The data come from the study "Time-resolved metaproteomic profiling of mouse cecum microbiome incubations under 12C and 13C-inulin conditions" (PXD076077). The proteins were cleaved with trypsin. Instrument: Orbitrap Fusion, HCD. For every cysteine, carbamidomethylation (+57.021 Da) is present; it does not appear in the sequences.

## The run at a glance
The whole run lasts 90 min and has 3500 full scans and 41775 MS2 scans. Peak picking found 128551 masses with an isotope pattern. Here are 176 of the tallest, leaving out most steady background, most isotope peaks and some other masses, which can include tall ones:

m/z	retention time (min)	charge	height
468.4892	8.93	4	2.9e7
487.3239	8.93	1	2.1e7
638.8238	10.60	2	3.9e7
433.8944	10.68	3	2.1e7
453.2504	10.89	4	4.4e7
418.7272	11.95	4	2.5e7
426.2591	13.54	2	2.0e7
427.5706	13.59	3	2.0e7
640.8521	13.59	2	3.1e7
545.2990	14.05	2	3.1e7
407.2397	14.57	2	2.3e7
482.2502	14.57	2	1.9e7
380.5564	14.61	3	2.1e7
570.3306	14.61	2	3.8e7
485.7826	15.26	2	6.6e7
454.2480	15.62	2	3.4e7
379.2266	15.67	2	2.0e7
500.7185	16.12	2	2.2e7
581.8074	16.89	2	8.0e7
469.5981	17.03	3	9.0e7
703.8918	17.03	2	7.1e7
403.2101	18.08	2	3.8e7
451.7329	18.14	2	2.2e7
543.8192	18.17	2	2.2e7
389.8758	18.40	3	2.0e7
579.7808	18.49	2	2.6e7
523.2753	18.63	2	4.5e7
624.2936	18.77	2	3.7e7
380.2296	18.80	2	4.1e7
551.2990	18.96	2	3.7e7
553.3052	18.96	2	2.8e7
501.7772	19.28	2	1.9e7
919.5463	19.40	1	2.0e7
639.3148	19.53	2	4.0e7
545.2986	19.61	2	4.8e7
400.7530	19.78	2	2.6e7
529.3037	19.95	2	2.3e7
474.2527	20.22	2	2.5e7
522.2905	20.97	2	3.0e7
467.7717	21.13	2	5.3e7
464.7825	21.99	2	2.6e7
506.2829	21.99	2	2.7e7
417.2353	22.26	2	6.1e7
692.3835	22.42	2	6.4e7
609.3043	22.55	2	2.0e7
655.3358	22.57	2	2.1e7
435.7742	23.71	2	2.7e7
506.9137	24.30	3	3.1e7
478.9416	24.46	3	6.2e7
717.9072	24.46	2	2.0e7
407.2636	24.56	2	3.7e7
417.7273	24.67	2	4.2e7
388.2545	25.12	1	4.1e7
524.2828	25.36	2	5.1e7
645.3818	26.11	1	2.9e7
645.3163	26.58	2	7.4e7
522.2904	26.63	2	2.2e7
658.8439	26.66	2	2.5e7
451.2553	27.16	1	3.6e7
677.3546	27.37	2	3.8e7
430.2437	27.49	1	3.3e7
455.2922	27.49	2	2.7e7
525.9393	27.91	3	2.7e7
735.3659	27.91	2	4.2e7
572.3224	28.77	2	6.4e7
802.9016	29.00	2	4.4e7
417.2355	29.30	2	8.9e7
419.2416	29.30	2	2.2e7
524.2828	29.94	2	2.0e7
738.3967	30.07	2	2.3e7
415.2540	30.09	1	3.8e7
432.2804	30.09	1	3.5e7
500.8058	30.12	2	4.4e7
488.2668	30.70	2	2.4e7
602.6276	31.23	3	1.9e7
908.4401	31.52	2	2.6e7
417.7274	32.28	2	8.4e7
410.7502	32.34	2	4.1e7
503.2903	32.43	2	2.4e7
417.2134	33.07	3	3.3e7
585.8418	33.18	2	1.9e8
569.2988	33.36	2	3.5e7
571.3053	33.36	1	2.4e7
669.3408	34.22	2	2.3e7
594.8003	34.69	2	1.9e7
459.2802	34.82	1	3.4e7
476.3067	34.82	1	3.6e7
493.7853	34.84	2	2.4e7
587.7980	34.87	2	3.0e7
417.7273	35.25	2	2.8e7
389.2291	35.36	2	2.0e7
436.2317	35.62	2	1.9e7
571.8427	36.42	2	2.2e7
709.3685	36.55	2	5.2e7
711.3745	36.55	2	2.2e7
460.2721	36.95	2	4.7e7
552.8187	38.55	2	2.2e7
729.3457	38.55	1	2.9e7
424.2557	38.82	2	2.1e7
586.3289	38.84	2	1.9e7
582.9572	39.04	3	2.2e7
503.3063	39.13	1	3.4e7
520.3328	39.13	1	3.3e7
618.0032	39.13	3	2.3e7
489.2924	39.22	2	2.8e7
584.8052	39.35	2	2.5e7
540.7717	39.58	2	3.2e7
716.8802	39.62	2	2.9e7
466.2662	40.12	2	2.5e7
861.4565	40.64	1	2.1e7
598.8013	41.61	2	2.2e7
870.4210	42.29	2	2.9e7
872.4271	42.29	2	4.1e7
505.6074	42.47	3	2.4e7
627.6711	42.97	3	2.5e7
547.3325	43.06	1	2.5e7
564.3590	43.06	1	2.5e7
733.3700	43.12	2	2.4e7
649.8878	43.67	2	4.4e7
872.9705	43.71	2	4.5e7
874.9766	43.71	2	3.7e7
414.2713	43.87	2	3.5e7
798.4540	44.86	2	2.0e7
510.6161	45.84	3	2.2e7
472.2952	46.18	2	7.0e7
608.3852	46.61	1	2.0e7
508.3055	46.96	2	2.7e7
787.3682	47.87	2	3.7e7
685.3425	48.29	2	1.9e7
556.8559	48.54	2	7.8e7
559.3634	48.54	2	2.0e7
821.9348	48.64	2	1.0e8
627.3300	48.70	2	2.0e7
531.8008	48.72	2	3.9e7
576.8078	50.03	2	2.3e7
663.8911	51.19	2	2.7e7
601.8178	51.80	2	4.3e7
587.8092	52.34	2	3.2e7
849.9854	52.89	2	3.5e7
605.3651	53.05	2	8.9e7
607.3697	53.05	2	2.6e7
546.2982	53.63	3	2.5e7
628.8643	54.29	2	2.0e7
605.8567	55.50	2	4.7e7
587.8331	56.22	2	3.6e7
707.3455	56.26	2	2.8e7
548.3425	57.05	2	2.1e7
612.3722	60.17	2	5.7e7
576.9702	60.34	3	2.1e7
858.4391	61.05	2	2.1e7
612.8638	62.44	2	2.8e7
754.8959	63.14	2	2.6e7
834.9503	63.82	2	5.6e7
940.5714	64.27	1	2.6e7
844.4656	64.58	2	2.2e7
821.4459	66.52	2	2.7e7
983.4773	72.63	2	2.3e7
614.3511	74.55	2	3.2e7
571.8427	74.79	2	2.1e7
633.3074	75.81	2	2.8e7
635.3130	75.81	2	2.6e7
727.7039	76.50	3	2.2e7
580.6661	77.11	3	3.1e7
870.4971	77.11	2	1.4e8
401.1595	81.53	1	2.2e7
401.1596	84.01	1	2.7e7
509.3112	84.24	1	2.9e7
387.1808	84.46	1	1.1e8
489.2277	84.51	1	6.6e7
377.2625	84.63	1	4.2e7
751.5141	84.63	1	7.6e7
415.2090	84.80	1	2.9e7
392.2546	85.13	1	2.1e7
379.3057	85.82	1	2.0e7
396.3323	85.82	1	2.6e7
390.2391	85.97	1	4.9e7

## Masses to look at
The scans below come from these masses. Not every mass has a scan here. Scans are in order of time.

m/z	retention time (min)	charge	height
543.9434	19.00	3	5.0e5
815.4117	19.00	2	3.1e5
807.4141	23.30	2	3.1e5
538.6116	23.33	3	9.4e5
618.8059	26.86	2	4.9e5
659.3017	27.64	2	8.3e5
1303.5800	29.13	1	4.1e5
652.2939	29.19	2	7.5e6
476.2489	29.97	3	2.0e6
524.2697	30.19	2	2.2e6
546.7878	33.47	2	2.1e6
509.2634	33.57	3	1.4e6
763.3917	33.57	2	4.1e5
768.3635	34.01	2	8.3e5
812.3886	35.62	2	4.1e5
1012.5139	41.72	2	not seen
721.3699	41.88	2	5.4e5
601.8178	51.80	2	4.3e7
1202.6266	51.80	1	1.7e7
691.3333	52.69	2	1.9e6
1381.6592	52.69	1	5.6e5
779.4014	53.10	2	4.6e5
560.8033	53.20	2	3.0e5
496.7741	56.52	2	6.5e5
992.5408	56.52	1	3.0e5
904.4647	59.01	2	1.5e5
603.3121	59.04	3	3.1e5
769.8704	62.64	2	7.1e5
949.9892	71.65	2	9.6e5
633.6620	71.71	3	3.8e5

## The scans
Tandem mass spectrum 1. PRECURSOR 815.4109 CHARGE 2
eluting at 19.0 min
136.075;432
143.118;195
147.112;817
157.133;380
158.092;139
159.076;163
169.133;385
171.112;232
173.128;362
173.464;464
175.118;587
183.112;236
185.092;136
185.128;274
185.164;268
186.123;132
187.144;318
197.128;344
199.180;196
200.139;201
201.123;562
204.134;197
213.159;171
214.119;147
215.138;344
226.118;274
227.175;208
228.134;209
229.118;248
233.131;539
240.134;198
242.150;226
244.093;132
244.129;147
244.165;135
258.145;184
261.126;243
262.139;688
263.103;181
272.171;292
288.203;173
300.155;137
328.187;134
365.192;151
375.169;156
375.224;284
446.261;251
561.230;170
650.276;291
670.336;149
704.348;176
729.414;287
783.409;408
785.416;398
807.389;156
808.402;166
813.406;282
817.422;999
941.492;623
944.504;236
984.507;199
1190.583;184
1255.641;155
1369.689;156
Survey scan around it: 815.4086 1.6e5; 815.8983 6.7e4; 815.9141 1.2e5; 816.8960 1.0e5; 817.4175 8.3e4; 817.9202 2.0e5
Leading candidate: M[+15.9949]INGEKPDSPVALDK - near certain
Assignments: 147.112 = y1 | 262.139 = y2 | 941.492 = y9 | 233.131 = a2 | 783.409 = precursor-CH4SO²⁺ | 197.128 = b2-CH4SO | 729.414 = y7 | 375.224 = y3 | 446.261 = y4 | 261.126 = b2 | 561.230 = b5 | 375.169 = b3 | 1369.689 = y13 | 1255.641 = y12 | 244.129 = y2-H2O | 300.155 = internal ALD

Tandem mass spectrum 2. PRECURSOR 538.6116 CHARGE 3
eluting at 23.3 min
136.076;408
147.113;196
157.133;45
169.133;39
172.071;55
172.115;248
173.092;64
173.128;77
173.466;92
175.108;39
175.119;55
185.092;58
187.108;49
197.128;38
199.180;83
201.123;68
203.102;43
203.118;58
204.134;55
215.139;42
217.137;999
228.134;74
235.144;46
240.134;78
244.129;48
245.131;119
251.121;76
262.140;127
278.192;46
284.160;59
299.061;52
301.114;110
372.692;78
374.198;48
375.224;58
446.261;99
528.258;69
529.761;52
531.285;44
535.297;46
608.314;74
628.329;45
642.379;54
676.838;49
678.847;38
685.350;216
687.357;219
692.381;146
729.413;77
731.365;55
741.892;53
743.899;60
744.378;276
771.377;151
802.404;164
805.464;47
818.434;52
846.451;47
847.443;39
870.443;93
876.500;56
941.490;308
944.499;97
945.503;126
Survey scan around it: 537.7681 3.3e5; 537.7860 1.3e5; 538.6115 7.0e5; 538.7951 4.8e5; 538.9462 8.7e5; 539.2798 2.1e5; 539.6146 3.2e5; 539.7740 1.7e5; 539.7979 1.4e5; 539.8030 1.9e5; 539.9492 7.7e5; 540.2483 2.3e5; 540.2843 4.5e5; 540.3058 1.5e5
Against scan 1, this peptide measures about 15.99 Da lighter. Shared peaks include scan 1's y1, y2, y3, y4, y7 and y9. Shifted by that mass: that scan's b2 to 245.131.
Leading candidate: MINGEKPDSPVALDK - near certain
Assignments: 217.137 = a2 | 941.490 = y9 | 685.350 = y13²⁺ | 147.113 = y1 | 262.140 = y2 | 245.131 = b2 | 301.114 = internal NGE | 446.261 = y4 | 729.413 = y7 | 284.160 = internal SPV | 375.224 = y3 | 642.379 = y6 | 741.892 = y14²⁺ | 244.129 = y2-H2O | 535.297 = y10²⁺ | 628.329 = y12²⁺

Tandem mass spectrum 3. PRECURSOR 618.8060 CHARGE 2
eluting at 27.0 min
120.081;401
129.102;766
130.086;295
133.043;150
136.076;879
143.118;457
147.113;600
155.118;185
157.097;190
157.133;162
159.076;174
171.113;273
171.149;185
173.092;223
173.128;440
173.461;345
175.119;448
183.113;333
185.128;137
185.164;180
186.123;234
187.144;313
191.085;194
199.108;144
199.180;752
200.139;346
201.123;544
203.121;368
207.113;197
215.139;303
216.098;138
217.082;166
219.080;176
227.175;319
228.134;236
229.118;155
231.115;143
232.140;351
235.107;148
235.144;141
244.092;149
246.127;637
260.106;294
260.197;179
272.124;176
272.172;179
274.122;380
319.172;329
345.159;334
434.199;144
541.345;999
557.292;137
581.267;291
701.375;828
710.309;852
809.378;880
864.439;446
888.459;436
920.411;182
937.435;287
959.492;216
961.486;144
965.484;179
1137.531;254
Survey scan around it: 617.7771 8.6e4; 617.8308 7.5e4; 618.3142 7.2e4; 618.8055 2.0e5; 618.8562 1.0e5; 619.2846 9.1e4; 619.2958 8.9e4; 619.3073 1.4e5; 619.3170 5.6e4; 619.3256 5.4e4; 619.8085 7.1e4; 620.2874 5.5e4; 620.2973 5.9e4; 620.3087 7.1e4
Leading candidate: VGDTYCPIVGR - near certain
Assignments: 541.345 = y5 | 136.076 = immonium Y | 701.375 = y6 | 129.102 = a2 | 175.119 = y1 | 864.439 = y7 | 232.140 = y2 | 1137.531 = y10 | 157.097 = b2 | 965.484 = y8 | 272.124 = b3 | 133.043 = immonium C(cam)

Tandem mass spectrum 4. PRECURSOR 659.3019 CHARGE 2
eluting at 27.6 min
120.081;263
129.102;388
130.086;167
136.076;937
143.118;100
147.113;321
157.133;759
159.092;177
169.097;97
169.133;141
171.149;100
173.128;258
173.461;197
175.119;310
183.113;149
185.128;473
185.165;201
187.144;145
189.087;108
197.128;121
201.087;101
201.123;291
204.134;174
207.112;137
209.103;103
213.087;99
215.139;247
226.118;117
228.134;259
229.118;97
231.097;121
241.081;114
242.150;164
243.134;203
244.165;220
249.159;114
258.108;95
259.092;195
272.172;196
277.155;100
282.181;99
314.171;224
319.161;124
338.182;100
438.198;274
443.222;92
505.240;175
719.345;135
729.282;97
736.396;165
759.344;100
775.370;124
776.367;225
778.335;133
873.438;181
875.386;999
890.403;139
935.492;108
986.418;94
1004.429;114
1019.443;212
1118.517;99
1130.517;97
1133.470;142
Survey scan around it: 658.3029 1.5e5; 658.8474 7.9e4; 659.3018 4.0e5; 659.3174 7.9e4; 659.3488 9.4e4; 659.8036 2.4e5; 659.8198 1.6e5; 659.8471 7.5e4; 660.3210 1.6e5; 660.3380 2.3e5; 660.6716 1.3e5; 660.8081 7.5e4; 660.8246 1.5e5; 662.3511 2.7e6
Leading candidate: none found

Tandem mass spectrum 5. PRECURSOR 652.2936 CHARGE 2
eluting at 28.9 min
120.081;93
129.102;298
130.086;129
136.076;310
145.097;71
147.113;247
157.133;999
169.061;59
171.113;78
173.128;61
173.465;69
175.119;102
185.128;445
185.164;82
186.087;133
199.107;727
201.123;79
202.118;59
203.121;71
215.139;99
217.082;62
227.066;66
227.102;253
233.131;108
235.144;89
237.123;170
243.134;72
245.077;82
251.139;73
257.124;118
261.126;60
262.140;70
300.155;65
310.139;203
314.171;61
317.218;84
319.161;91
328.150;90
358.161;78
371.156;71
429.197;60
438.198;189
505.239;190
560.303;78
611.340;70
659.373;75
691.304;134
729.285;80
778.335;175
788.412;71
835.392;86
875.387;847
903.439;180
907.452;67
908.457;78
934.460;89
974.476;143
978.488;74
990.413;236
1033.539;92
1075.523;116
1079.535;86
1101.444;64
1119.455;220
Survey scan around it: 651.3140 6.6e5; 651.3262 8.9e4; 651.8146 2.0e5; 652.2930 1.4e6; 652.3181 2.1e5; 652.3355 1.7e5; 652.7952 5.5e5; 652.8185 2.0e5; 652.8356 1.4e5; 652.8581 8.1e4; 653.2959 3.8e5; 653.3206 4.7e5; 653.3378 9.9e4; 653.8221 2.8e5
Leading candidate: ALEDPSGEWGDK - near certain
Assignments: 157.133 = a2 | 875.387 = y8 | 185.128 = b2 | 129.102 = y1-H2O | 147.113 = y1 | 990.413 = y9 | 1119.455 = y10 | 505.239 = y4 | 438.198 = y8²⁺ | 778.335 = y7 | 691.304 = y6 | 130.086 = y1-NH3 | 215.139 = internal LE-CO | 319.161 = y3 | 245.077 = internal ED | 358.161 = internal LED | 243.134 = internal LE | 371.156 = internal PSGE | 262.140 = y2 | 227.066 = internal ED-H2O | 1101.444 = y10-H2O | 217.082 = internal ED-CO | 314.171 = b3 | 429.197 = b4

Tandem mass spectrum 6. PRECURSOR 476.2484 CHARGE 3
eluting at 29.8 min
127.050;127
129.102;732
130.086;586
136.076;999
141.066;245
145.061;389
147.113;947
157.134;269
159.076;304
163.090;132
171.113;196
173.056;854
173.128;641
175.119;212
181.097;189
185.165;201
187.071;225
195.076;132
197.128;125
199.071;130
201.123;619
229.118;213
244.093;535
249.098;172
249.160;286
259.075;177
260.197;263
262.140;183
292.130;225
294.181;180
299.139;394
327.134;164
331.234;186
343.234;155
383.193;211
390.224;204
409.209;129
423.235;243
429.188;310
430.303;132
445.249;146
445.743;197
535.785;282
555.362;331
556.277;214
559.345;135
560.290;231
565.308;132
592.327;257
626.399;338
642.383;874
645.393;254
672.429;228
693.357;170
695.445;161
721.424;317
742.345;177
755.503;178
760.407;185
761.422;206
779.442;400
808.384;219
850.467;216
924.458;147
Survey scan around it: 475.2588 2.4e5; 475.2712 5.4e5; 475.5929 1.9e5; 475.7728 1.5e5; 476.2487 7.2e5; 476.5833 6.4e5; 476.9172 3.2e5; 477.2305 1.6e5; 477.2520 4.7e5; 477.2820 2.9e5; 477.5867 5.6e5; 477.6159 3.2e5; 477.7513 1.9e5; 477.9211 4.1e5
Leading candidate: DGALYQHPVDAIK - near certain
Assignments: 136.076 = immonium Y | 147.113 = y1 | 642.383 = y6 | 173.056 = b2 | 129.102 = y1-H2O | 130.086 = y1-NH3 | 244.093 = b3 | 779.442 = y7 | 145.061 = a2 | 429.188 = internal YQH | 535.785 = y9²⁺ | 260.197 = y2 | 592.327 = y10²⁺ | 383.193 = internal PVDA | 390.224 = y7²⁺ | 445.743 = y8-NH3²⁺ | 331.234 = y3 | 445.249 = y8-H2O²⁺

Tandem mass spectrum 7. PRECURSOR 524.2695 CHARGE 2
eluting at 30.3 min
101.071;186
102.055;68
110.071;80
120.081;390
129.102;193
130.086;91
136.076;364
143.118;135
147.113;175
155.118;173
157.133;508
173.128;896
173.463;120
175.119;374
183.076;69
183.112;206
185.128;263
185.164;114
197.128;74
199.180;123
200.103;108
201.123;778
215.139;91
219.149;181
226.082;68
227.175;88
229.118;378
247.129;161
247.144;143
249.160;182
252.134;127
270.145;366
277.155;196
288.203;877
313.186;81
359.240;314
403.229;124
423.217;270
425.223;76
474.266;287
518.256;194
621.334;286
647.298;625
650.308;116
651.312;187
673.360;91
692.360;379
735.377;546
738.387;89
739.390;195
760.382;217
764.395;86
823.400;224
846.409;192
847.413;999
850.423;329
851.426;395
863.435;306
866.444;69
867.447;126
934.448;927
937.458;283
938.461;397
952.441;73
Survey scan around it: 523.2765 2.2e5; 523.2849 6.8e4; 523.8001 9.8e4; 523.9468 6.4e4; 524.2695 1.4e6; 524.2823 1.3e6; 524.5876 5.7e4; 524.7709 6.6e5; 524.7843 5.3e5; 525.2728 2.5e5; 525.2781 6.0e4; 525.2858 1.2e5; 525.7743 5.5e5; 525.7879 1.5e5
Leading candidate: ISSIEDDLR - near certain
Assignments: 847.413 = y7 | 934.448 = y8 | 173.128 = a2 | 288.203 = y2 | 201.123 = b2 | 647.298 = y5 | 175.119 = y1 | 270.145 = b3-H2O | 760.382 = y6 | 183.112 = b2-H2O | 518.256 = y4 | 403.229 = y3 | 102.055 = immonium E
Likely interfering peptide: LAQNFDALR [z=2] - 185.128 = b2 | 313.186 = b3 | 359.240 = y3 | 474.266 = y4 | 621.334 = y5 | 735.377 = y6 | 863.435 = y7

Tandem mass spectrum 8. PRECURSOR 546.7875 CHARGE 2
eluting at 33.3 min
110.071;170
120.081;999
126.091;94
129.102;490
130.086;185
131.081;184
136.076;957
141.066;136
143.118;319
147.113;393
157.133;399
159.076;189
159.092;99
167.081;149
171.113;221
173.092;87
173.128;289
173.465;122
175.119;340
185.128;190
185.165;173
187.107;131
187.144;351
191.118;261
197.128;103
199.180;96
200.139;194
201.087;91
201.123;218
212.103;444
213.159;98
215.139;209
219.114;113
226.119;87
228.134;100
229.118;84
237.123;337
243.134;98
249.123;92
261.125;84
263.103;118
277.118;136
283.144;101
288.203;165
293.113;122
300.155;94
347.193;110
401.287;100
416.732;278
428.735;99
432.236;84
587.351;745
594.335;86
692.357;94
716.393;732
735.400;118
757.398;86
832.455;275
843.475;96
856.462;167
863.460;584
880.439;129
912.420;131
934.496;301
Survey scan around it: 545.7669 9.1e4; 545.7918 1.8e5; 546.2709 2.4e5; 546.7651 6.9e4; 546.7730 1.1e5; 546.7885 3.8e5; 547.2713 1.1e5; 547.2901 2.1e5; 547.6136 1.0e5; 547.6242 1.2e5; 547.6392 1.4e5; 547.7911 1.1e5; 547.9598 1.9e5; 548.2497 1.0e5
Leading candidate: ASAFEGEIIR - near certain
Assignments: 120.081 = immonium F | 587.351 = y5 | 716.393 = y6 | 863.460 = y7 | 212.103 = b3-H2O | 175.119 = y1 | 934.496 = y8 | 159.076 = b2 | 131.081 = a2 | 288.203 = y2 | 141.066 = b2-H2O | 401.287 = y3 | 300.155 = internal GEI | 432.236 = y7²⁺

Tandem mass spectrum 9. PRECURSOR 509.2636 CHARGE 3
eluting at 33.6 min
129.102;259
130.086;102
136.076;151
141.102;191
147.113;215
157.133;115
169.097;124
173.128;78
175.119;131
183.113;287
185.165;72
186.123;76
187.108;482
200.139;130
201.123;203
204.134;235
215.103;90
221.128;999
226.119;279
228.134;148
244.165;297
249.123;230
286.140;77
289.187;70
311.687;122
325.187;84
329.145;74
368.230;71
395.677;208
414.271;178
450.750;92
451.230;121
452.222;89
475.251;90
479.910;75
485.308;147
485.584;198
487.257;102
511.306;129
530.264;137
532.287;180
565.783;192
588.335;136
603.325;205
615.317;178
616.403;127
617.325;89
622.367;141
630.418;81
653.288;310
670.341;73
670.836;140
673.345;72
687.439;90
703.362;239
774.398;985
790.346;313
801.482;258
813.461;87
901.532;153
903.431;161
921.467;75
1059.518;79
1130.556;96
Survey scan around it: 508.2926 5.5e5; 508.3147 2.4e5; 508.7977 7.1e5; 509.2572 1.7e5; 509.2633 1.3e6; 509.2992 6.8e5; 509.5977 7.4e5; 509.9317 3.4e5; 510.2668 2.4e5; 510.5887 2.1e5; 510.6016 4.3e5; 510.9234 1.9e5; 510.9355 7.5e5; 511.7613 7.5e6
Leading candidate: APQVAGVIHSDFER - near certain
Assignments: 790.346 = y6 | 653.288 = y5 | 226.119 = y3²⁺ | 395.677 = y6²⁺ | 485.584 = y13³⁺ | 565.783 = y10²⁺ | 141.102 = a2 | 615.317 = y11²⁺ | 903.431 = y7 | 228.134 = internal VAG | 670.836 = y12-NH3²⁺ | 530.264 = y9²⁺ | 175.119 = y1 | 169.097 = b2 | 451.230 = y3 | 1130.556 = y10 | 452.222 = y7²⁺ | 325.187 = internal PQV | 1059.518 = y9 | 670.341 = y12-H2O²⁺

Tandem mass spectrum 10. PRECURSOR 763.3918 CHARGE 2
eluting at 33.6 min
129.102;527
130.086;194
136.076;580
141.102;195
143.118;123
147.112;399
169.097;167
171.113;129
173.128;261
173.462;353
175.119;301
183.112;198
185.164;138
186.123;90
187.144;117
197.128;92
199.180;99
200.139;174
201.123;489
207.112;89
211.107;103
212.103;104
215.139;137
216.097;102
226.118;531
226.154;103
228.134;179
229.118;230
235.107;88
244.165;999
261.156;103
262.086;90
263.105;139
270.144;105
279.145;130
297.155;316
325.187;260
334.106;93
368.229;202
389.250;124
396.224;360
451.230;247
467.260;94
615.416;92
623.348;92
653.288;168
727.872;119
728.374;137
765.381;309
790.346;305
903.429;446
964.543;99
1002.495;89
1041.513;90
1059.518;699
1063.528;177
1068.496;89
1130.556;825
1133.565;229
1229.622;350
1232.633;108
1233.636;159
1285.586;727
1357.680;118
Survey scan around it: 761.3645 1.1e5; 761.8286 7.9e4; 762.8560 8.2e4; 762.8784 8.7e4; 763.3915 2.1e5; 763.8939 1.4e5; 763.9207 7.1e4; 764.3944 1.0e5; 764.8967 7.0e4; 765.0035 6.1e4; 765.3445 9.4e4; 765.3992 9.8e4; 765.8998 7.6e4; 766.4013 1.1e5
Same neutral mass as scan 9, in a different charge state and at about the same time. Recurring here: scan 9's b2, y1, y3, y5, y6, y7, y9 and y10.
Leading candidate: APQVAGVIHSDFER - near certain
Assignments: 1130.556 = y10 | 1059.518 = y9 | 903.429 = y7 | 396.224 = b4 | 1229.622 = y11 | 297.155 = b3 | 790.346 = y6 | 175.119 = y1 | 325.187 = internal PQV | 451.230 = y3 | 368.229 = a4 | 141.102 = a2 | 228.134 = internal VAG | 653.288 = y5 | 169.097 = b2 | 728.374 = y13²⁺+i | 279.145 = b3-H2O | 727.872 = y13²⁺ | 1357.680 = y12 | 467.260 = b5 | 623.348 = b7 | 1041.513 = y9-H2O | 1002.495 = y8

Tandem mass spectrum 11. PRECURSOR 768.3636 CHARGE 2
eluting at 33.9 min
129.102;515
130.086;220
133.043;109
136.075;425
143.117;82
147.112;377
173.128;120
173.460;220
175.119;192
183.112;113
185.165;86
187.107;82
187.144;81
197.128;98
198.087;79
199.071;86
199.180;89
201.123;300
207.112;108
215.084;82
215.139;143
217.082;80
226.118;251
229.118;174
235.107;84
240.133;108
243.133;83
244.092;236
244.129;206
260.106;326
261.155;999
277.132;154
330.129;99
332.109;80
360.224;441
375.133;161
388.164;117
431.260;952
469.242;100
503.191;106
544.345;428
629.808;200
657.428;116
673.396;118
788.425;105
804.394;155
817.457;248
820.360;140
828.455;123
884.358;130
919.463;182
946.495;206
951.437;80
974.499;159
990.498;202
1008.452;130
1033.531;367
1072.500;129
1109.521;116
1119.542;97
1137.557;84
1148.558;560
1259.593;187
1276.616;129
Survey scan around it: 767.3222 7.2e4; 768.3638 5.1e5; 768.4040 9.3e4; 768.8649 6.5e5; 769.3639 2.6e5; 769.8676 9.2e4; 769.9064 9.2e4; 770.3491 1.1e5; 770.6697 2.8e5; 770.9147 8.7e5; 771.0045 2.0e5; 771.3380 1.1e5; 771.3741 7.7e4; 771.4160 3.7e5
Leading candidate: AGMQDSECIIAVNK - near certain
Assignments: 261.155 = y2 | 431.260 = y4 | 1148.558 = y10 | 129.102 = y1-H2O | 360.224 = y3 | 544.345 = y5 | 147.112 = y1 | 1033.531 = y9 | 260.106 = b3 | 817.457 = y7 | 244.092 = internal QD | 130.086 = y1-NH3 | 946.495 = y8 | 244.129 = y2-NH3 | 629.808 = y11-H2O²⁺ | 1259.593 = y11-NH3 | 375.133 = internal MQD | 1276.616 = y11 | 388.164 = b4 | 657.428 = y6 | 133.043 = immonium C(cam) | 503.191 = b5 | 199.071 = internal SE-H2O | 332.109 = internal DSE | 217.082 = internal SE

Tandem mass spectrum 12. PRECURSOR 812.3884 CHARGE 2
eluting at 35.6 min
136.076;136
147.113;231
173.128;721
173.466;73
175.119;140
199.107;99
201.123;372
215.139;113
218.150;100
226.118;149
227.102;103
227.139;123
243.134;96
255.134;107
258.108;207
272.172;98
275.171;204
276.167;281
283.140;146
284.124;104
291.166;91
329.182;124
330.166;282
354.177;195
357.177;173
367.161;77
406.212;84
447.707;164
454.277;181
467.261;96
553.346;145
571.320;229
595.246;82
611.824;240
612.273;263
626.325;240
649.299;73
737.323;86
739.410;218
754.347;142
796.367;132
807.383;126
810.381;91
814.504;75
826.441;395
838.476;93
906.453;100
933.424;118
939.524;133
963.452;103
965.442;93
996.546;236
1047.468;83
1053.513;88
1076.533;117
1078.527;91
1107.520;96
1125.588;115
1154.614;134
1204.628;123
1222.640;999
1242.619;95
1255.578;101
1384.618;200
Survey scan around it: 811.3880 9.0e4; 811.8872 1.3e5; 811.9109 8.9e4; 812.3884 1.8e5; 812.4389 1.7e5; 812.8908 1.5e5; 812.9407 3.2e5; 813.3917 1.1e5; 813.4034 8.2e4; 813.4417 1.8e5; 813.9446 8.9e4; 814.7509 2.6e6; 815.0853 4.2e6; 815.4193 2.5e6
Leading candidate: SIELE[+14.0157]NQFENMGAK - likely
Assignments: 173.128 = a2 | 201.123 = b2 | 330.166 = b3 | 147.113 = y1 | 275.171 = y3 | 796.367 = y7 | 218.150 = y2 | 406.212 = y4 | 649.299 = y6

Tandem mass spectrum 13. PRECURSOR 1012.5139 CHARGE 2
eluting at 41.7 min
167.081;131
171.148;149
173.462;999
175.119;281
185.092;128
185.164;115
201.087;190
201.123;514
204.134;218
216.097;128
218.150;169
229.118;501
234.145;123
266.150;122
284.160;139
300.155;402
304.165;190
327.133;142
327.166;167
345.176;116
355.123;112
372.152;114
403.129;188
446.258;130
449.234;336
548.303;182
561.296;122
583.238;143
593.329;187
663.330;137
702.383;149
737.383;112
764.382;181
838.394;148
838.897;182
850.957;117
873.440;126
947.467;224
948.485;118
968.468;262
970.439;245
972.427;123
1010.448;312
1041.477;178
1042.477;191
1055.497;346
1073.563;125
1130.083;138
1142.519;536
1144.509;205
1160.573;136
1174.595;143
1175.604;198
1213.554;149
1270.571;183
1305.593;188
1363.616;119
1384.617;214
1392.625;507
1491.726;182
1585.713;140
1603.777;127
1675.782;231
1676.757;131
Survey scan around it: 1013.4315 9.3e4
Leading candidate: FGVVEGLM[+15.9949]TTVHSTTATQK picked at isotope +1 - likely
Assignments: 1175.604 = y11+i | 304.165 = b3 | 548.303 = y5 | 1491.726 = y14 | 702.383 = b7 | 1174.595 = y11 | 1603.777 = y15-NH3 | 873.440 = y8 | 1073.563 = y10 | 737.383 = y14-H2O²⁺

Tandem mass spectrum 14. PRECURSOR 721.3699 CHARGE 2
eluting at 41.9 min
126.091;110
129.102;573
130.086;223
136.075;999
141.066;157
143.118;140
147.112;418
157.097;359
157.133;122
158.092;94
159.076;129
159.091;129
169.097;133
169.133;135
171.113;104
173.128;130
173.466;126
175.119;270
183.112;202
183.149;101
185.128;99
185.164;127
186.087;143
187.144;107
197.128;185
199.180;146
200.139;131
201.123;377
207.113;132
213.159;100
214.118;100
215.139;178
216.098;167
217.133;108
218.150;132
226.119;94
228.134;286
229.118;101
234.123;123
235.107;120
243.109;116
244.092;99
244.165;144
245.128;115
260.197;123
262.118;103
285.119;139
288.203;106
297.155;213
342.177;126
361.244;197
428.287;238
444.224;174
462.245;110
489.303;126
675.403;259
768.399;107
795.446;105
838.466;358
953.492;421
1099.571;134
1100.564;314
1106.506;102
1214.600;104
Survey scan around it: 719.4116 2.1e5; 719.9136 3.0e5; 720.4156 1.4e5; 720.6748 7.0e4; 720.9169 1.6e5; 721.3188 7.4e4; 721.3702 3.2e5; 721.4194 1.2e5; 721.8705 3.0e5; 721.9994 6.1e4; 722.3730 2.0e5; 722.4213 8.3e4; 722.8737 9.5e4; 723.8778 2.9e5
Leading candidate: VGANFDYSVQTIK - near certain
Assignments: 136.075 = immonium Y | 129.102 = a2 | 953.492 = y8 | 147.112 = y1 | 157.097 = b2 | 838.466 = y7 | 1100.564 = y9 | 228.134 = b3 | 675.403 = y6 | 130.086 = y1-NH3 | 361.244 = y3 | 197.128 = internal TI-H2O | 215.139 = internal TI | 186.087 = internal AN | 200.139 = a3 | 489.303 = y4 | 342.177 = b4 | 260.197 = y2 | 234.123 = internal NF-CO | 243.109 = internal GAN | 187.144 = internal TI-CO | 1214.600 = y10 | 262.118 = internal NF | 158.092 = internal AN-CO

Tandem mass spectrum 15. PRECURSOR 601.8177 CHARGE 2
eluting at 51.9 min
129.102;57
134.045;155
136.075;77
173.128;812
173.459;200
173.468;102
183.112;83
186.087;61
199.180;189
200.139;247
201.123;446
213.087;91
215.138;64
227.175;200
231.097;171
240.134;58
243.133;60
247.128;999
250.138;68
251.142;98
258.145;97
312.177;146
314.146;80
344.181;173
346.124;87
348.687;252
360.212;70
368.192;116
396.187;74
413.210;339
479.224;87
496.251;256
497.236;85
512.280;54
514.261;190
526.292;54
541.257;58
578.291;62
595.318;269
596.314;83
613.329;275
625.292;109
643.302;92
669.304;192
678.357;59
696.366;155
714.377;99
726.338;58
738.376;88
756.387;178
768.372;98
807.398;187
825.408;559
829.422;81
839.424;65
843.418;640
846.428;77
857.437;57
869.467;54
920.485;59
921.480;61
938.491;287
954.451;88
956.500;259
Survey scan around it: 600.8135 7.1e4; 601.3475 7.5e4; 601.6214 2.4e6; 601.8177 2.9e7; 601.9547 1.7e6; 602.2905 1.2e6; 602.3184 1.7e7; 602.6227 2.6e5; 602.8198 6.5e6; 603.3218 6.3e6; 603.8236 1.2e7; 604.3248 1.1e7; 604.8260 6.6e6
Leading candidate: TVGAGQVTEILD - near certain
Assignments: 247.128 = y2 | 173.128 = a2 | 843.418 = b9 | 825.408 = b9-H2O | 201.123 = b2 | 938.491 = b10-H2O | 613.329 = b7 | 595.318 = b7-H2O | 956.500 = b10 | 496.251 = b6-H2O | 227.175 = internal IL | 514.261 = b6 | 199.180 = internal IL-CO | 344.181 = internal TEI | 231.097 = internal TE | 134.045 = y1 | 696.366 = b8-H2O | 368.192 = b5-H2O | 714.377 = b8 | 258.145 = b3 | 213.087 = internal TE-H2O | 497.236 = b6-NH3 | 183.112 = b2-H2O | 314.146 = internal GAGQ | 360.212 = y3 | 215.138 = internal EI-CO | 186.087 = internal GQ | 243.133 = internal EI | 240.134 = b3-H2O

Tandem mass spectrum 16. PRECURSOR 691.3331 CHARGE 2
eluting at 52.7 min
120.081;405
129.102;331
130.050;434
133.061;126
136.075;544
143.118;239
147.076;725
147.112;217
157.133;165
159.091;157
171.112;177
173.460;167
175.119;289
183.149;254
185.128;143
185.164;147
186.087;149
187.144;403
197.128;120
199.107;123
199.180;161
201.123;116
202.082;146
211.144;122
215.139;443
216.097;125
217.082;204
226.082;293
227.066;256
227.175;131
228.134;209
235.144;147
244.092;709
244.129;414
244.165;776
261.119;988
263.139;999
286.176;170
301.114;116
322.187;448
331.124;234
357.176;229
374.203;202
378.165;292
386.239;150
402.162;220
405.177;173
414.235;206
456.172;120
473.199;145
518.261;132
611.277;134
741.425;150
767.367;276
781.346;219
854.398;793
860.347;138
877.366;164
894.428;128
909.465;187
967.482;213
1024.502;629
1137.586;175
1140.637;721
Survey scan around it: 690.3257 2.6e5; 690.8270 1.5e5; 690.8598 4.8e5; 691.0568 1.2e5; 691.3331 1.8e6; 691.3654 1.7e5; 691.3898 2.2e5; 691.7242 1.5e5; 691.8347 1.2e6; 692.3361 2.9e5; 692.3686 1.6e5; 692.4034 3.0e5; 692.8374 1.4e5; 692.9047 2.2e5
Leading candidate: TDNAASYTALLNQ - near certain
Assignments: 261.119 = y2 | 147.076 = y1 | 244.092 = y2-NH3 | 136.075 = immonium Y | 130.050 = y1-NH3 | 331.124 = b3 | 357.176 = y3-NH3 | 402.162 = b4 | 217.082 = b2 | 374.203 = y3 | 909.465 = y8 | 286.176 = internal TAL | 877.366 = b9-H2O | 473.199 = b5 | 456.172 = b5-NH3 | 301.114 = internal DNA
Likely interfering peptide: SGVLGISGVSSDFR [z=2] - 175.119 = y1 | 244.129 = b3 | 322.187 = y2 | 414.235 = b5 | 611.277 = y5 | 767.367 = y7 | 854.398 = y8 | 967.482 = y9 | 1024.502 = y10 | 1137.586 = y11

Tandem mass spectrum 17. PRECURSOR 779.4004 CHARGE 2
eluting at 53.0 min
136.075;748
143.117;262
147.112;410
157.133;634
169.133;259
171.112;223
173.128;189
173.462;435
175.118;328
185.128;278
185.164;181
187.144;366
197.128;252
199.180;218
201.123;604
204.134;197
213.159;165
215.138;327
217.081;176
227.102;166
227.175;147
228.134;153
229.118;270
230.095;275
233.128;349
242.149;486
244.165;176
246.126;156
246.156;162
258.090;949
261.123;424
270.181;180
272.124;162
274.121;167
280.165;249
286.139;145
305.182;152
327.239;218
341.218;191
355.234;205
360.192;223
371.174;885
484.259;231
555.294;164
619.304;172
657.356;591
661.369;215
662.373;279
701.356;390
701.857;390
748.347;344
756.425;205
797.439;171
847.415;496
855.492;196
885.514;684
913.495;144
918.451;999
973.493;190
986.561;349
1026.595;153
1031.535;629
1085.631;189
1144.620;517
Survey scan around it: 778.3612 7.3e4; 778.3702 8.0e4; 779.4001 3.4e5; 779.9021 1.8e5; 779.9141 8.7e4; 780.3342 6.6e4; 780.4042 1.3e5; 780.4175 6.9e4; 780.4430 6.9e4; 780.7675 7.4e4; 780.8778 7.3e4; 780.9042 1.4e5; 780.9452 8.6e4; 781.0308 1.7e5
Leading candidate: no peptide assigned

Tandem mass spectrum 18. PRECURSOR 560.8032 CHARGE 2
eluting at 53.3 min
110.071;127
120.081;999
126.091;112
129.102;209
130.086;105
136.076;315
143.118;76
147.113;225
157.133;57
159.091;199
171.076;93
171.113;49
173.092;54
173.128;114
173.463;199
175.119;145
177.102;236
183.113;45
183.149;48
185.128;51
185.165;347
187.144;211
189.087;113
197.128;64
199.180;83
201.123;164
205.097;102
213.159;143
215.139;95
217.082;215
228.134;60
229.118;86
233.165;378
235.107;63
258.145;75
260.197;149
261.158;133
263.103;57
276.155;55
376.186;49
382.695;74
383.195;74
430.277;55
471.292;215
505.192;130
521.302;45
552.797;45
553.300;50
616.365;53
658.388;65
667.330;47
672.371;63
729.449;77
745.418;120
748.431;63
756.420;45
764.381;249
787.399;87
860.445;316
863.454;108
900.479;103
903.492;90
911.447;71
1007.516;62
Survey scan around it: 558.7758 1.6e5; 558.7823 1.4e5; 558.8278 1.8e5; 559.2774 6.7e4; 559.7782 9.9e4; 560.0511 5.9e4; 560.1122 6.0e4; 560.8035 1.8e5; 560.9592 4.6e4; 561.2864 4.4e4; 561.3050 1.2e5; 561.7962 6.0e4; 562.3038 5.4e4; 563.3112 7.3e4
Leading candidate: LFDSVEAALR - near certain
Assignments: 120.081 = immonium F | 233.165 = a2 | 860.445 = y8 | 175.119 = y1 | 261.158 = b2 | 745.418 = y7 | 658.388 = y6 | 1007.516 = y9 | 430.277 = y4 | 376.186 = b3

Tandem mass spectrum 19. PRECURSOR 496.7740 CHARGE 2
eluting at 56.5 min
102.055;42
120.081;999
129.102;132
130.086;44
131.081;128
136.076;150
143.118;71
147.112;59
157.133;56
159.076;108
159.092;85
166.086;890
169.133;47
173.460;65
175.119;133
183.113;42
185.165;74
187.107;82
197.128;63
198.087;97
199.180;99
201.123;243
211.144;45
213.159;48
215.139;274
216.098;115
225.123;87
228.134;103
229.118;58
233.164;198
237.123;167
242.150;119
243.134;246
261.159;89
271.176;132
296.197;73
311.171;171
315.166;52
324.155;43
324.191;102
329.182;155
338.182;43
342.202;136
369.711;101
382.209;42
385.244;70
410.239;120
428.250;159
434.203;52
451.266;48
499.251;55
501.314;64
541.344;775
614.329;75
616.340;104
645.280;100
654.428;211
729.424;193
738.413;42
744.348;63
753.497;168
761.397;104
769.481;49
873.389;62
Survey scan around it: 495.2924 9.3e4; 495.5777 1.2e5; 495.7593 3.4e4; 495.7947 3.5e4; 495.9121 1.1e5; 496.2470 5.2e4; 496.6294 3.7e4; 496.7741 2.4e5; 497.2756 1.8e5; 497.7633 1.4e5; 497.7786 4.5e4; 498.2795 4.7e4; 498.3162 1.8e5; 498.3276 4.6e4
Leading candidate: INTVLQSAF - near certain
Assignments: 120.081 = immonium F | 166.086 = y1 | 201.123 = internal TV | 311.171 = b3-H2O | 237.123 = y2 | 428.250 = b4 | 329.182 = b3 | 131.081 = internal SA-CO | 410.239 = b4-H2O | 242.150 = internal LQ | 216.098 = internal NT | 159.076 = internal SA | 228.134 = b2 | 198.087 = internal NT-H2O | 185.165 = internal VL-CO | 315.166 = internal NTV | 434.203 = y4-H2O | 213.159 = internal VL | 324.155 = y3 | 738.413 = b7-H2O | 183.113 = internal TV-H2O

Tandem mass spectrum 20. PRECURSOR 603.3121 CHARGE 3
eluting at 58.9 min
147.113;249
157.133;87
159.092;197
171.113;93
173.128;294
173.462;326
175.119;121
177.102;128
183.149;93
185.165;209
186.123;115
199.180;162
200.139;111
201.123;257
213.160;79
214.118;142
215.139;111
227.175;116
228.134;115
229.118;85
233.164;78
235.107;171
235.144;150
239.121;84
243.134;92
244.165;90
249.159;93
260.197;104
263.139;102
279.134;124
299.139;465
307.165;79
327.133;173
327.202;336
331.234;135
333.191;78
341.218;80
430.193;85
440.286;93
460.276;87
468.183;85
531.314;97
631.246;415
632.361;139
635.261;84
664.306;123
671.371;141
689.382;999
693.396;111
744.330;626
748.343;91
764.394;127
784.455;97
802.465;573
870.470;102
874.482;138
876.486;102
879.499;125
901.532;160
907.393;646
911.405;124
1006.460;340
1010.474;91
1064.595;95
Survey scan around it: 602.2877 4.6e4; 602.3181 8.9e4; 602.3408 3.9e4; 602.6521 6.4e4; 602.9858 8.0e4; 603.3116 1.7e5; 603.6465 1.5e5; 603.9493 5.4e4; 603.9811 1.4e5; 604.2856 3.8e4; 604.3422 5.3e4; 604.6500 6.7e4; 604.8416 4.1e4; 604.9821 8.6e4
Leading candidate: SHENYLYVLGTAEALK - near certain
Assignments: 689.382 = y7 | 907.393 = b7 | 744.330 = b6 | 802.465 = y8 | 631.246 = b5 | 1006.460 = b8 | 147.113 = y1 | 185.165 = internal VL-CO | 901.532 = y9 | 235.144 = internal YV-CO | 671.371 = y7-H2O | 632.361 = y6 | 331.234 = y3 | 260.197 = y2 | 263.139 = internal YV | 784.455 = y8-H2O | 531.314 = y5 | 1064.595 = y10 | 171.113 = internal LG | 460.276 = y4 | 468.183 = b4 | 213.160 = internal VL

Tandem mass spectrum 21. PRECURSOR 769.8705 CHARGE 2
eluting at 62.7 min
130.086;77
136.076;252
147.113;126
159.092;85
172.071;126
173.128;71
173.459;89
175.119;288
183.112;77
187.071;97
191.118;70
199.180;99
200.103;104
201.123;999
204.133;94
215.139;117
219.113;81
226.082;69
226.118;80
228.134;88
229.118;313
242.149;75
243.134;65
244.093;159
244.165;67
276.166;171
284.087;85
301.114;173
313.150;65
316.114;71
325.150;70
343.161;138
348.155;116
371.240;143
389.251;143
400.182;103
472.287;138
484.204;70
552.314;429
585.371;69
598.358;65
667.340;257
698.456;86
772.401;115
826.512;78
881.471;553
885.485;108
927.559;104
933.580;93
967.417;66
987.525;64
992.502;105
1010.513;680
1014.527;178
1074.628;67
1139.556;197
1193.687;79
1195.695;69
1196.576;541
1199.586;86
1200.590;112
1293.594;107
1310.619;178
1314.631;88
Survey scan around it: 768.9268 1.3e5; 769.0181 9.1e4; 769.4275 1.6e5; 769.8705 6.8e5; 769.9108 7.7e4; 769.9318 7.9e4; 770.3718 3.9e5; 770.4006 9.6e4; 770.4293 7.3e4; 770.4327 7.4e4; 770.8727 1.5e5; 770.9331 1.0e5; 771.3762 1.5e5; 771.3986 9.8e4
Leading candidate: DLNGEELTDYLTR - near certain
Assignments: 201.123 = a2 | 1010.513 = y8 | 881.471 = y7 | 1196.576 = y10 | 552.314 = y4 | 229.118 = b2 | 175.119 = y1 | 667.340 = y5 | 136.076 = immonium Y | 1139.556 = y9 | 1310.619 = y11 | 301.114 = internal NGE | 276.166 = y2 | 371.240 = y3-H2O | 389.251 = y3 | 343.161 = b3 | 172.071 = internal NG | 215.139 = internal LT | 1293.594 = y11-NH3 | 992.502 = y8-H2O | 400.182 = b4 | 187.071 = internal GE | 228.134 = internal LN | 316.114 = internal GEE | 325.150 = b3-H2O | 243.134 = internal EL

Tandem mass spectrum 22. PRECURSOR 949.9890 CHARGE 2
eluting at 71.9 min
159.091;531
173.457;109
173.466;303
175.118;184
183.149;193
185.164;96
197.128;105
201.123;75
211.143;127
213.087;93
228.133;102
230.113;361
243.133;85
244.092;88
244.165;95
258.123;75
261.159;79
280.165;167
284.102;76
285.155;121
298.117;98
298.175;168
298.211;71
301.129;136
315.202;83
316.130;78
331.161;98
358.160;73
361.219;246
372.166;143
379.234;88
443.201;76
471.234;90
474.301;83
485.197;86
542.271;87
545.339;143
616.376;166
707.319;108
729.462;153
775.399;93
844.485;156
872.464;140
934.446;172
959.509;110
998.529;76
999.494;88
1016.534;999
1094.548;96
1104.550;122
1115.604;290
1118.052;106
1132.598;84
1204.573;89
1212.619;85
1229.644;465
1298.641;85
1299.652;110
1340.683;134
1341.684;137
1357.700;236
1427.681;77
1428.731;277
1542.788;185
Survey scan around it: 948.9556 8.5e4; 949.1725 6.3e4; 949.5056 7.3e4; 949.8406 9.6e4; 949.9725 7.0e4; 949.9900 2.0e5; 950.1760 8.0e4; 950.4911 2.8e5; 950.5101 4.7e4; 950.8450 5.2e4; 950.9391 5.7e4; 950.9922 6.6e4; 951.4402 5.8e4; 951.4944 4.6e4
Leading candidate: VAWNAQNVGDDLAALSVR - near certain
Assignments: 1016.534 = y10 | 159.091 = immonium W | 1229.644 = y12 | 1115.604 = y11 | 1428.731 = y14 | 361.219 = y3 | 1357.700 = y13 | 1542.788 = y15 | 175.118 = y1 | 616.376 = y6 | 844.485 = y8 | 729.462 = y7 | 372.166 = internal AWN | 545.339 = y5 | 1341.684 = y13-NH3+i | 301.129 = internal WN | 1340.683 = y13-NH3 | 959.509 = y9 | 471.234 = b4 | 542.271 = b5 | 1212.619 = y12-NH3 | 474.301 = y4 | 443.201 = internal AWNA | 998.529 = y10-H2O | 201.123 = internal LS | 258.123 = internal AW

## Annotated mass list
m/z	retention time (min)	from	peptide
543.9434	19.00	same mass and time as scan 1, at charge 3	M[+15.9949]INGEKPDSPVALDK
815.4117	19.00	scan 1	M[+15.9949]INGEKPDSPVALDK
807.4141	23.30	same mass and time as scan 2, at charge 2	MINGEKPDSPVALDK
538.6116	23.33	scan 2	MINGEKPDSPVALDK
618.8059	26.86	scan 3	VGDTYCPIVGR
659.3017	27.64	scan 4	no label
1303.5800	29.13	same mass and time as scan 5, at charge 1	ALEDPSGEWGDK
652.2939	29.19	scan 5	ALEDPSGEWGDK
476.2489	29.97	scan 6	DGALYQHPVDAIK
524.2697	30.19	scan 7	ISSIEDDLR
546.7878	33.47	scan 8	ASAFEGEIIR
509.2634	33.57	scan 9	APQVAGVIHSDFER
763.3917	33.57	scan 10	APQVAGVIHSDFER
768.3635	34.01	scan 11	AGMQDSECIIAVNK
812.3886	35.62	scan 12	SIELE[+14.0157]NQFENMGAK (uncertain)
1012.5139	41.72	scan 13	FGVVEGLM[+15.9949]TTVHSTTATQK picked at isotope +1 (uncertain)
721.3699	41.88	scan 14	VGANFDYSVQTIK
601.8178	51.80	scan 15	TVGAGQVTEILD
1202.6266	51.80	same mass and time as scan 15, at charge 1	TVGAGQVTEILD
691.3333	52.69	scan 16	TDNAASYTALLNQ
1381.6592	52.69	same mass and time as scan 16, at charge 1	TDNAASYTALLNQ
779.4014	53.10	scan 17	no label
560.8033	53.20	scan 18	LFDSVEAALR
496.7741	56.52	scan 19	INTVLQSAF
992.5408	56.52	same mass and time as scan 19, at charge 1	INTVLQSAF
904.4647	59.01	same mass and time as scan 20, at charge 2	SHENYLYVLGTAEALK
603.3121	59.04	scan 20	SHENYLYVLGTAEALK
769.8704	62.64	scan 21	DLNGEELTDYLTR
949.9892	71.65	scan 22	VAWNAQNVGDDLAALSVR
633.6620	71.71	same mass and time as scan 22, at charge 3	VAWNAQNVGDDLAALSVR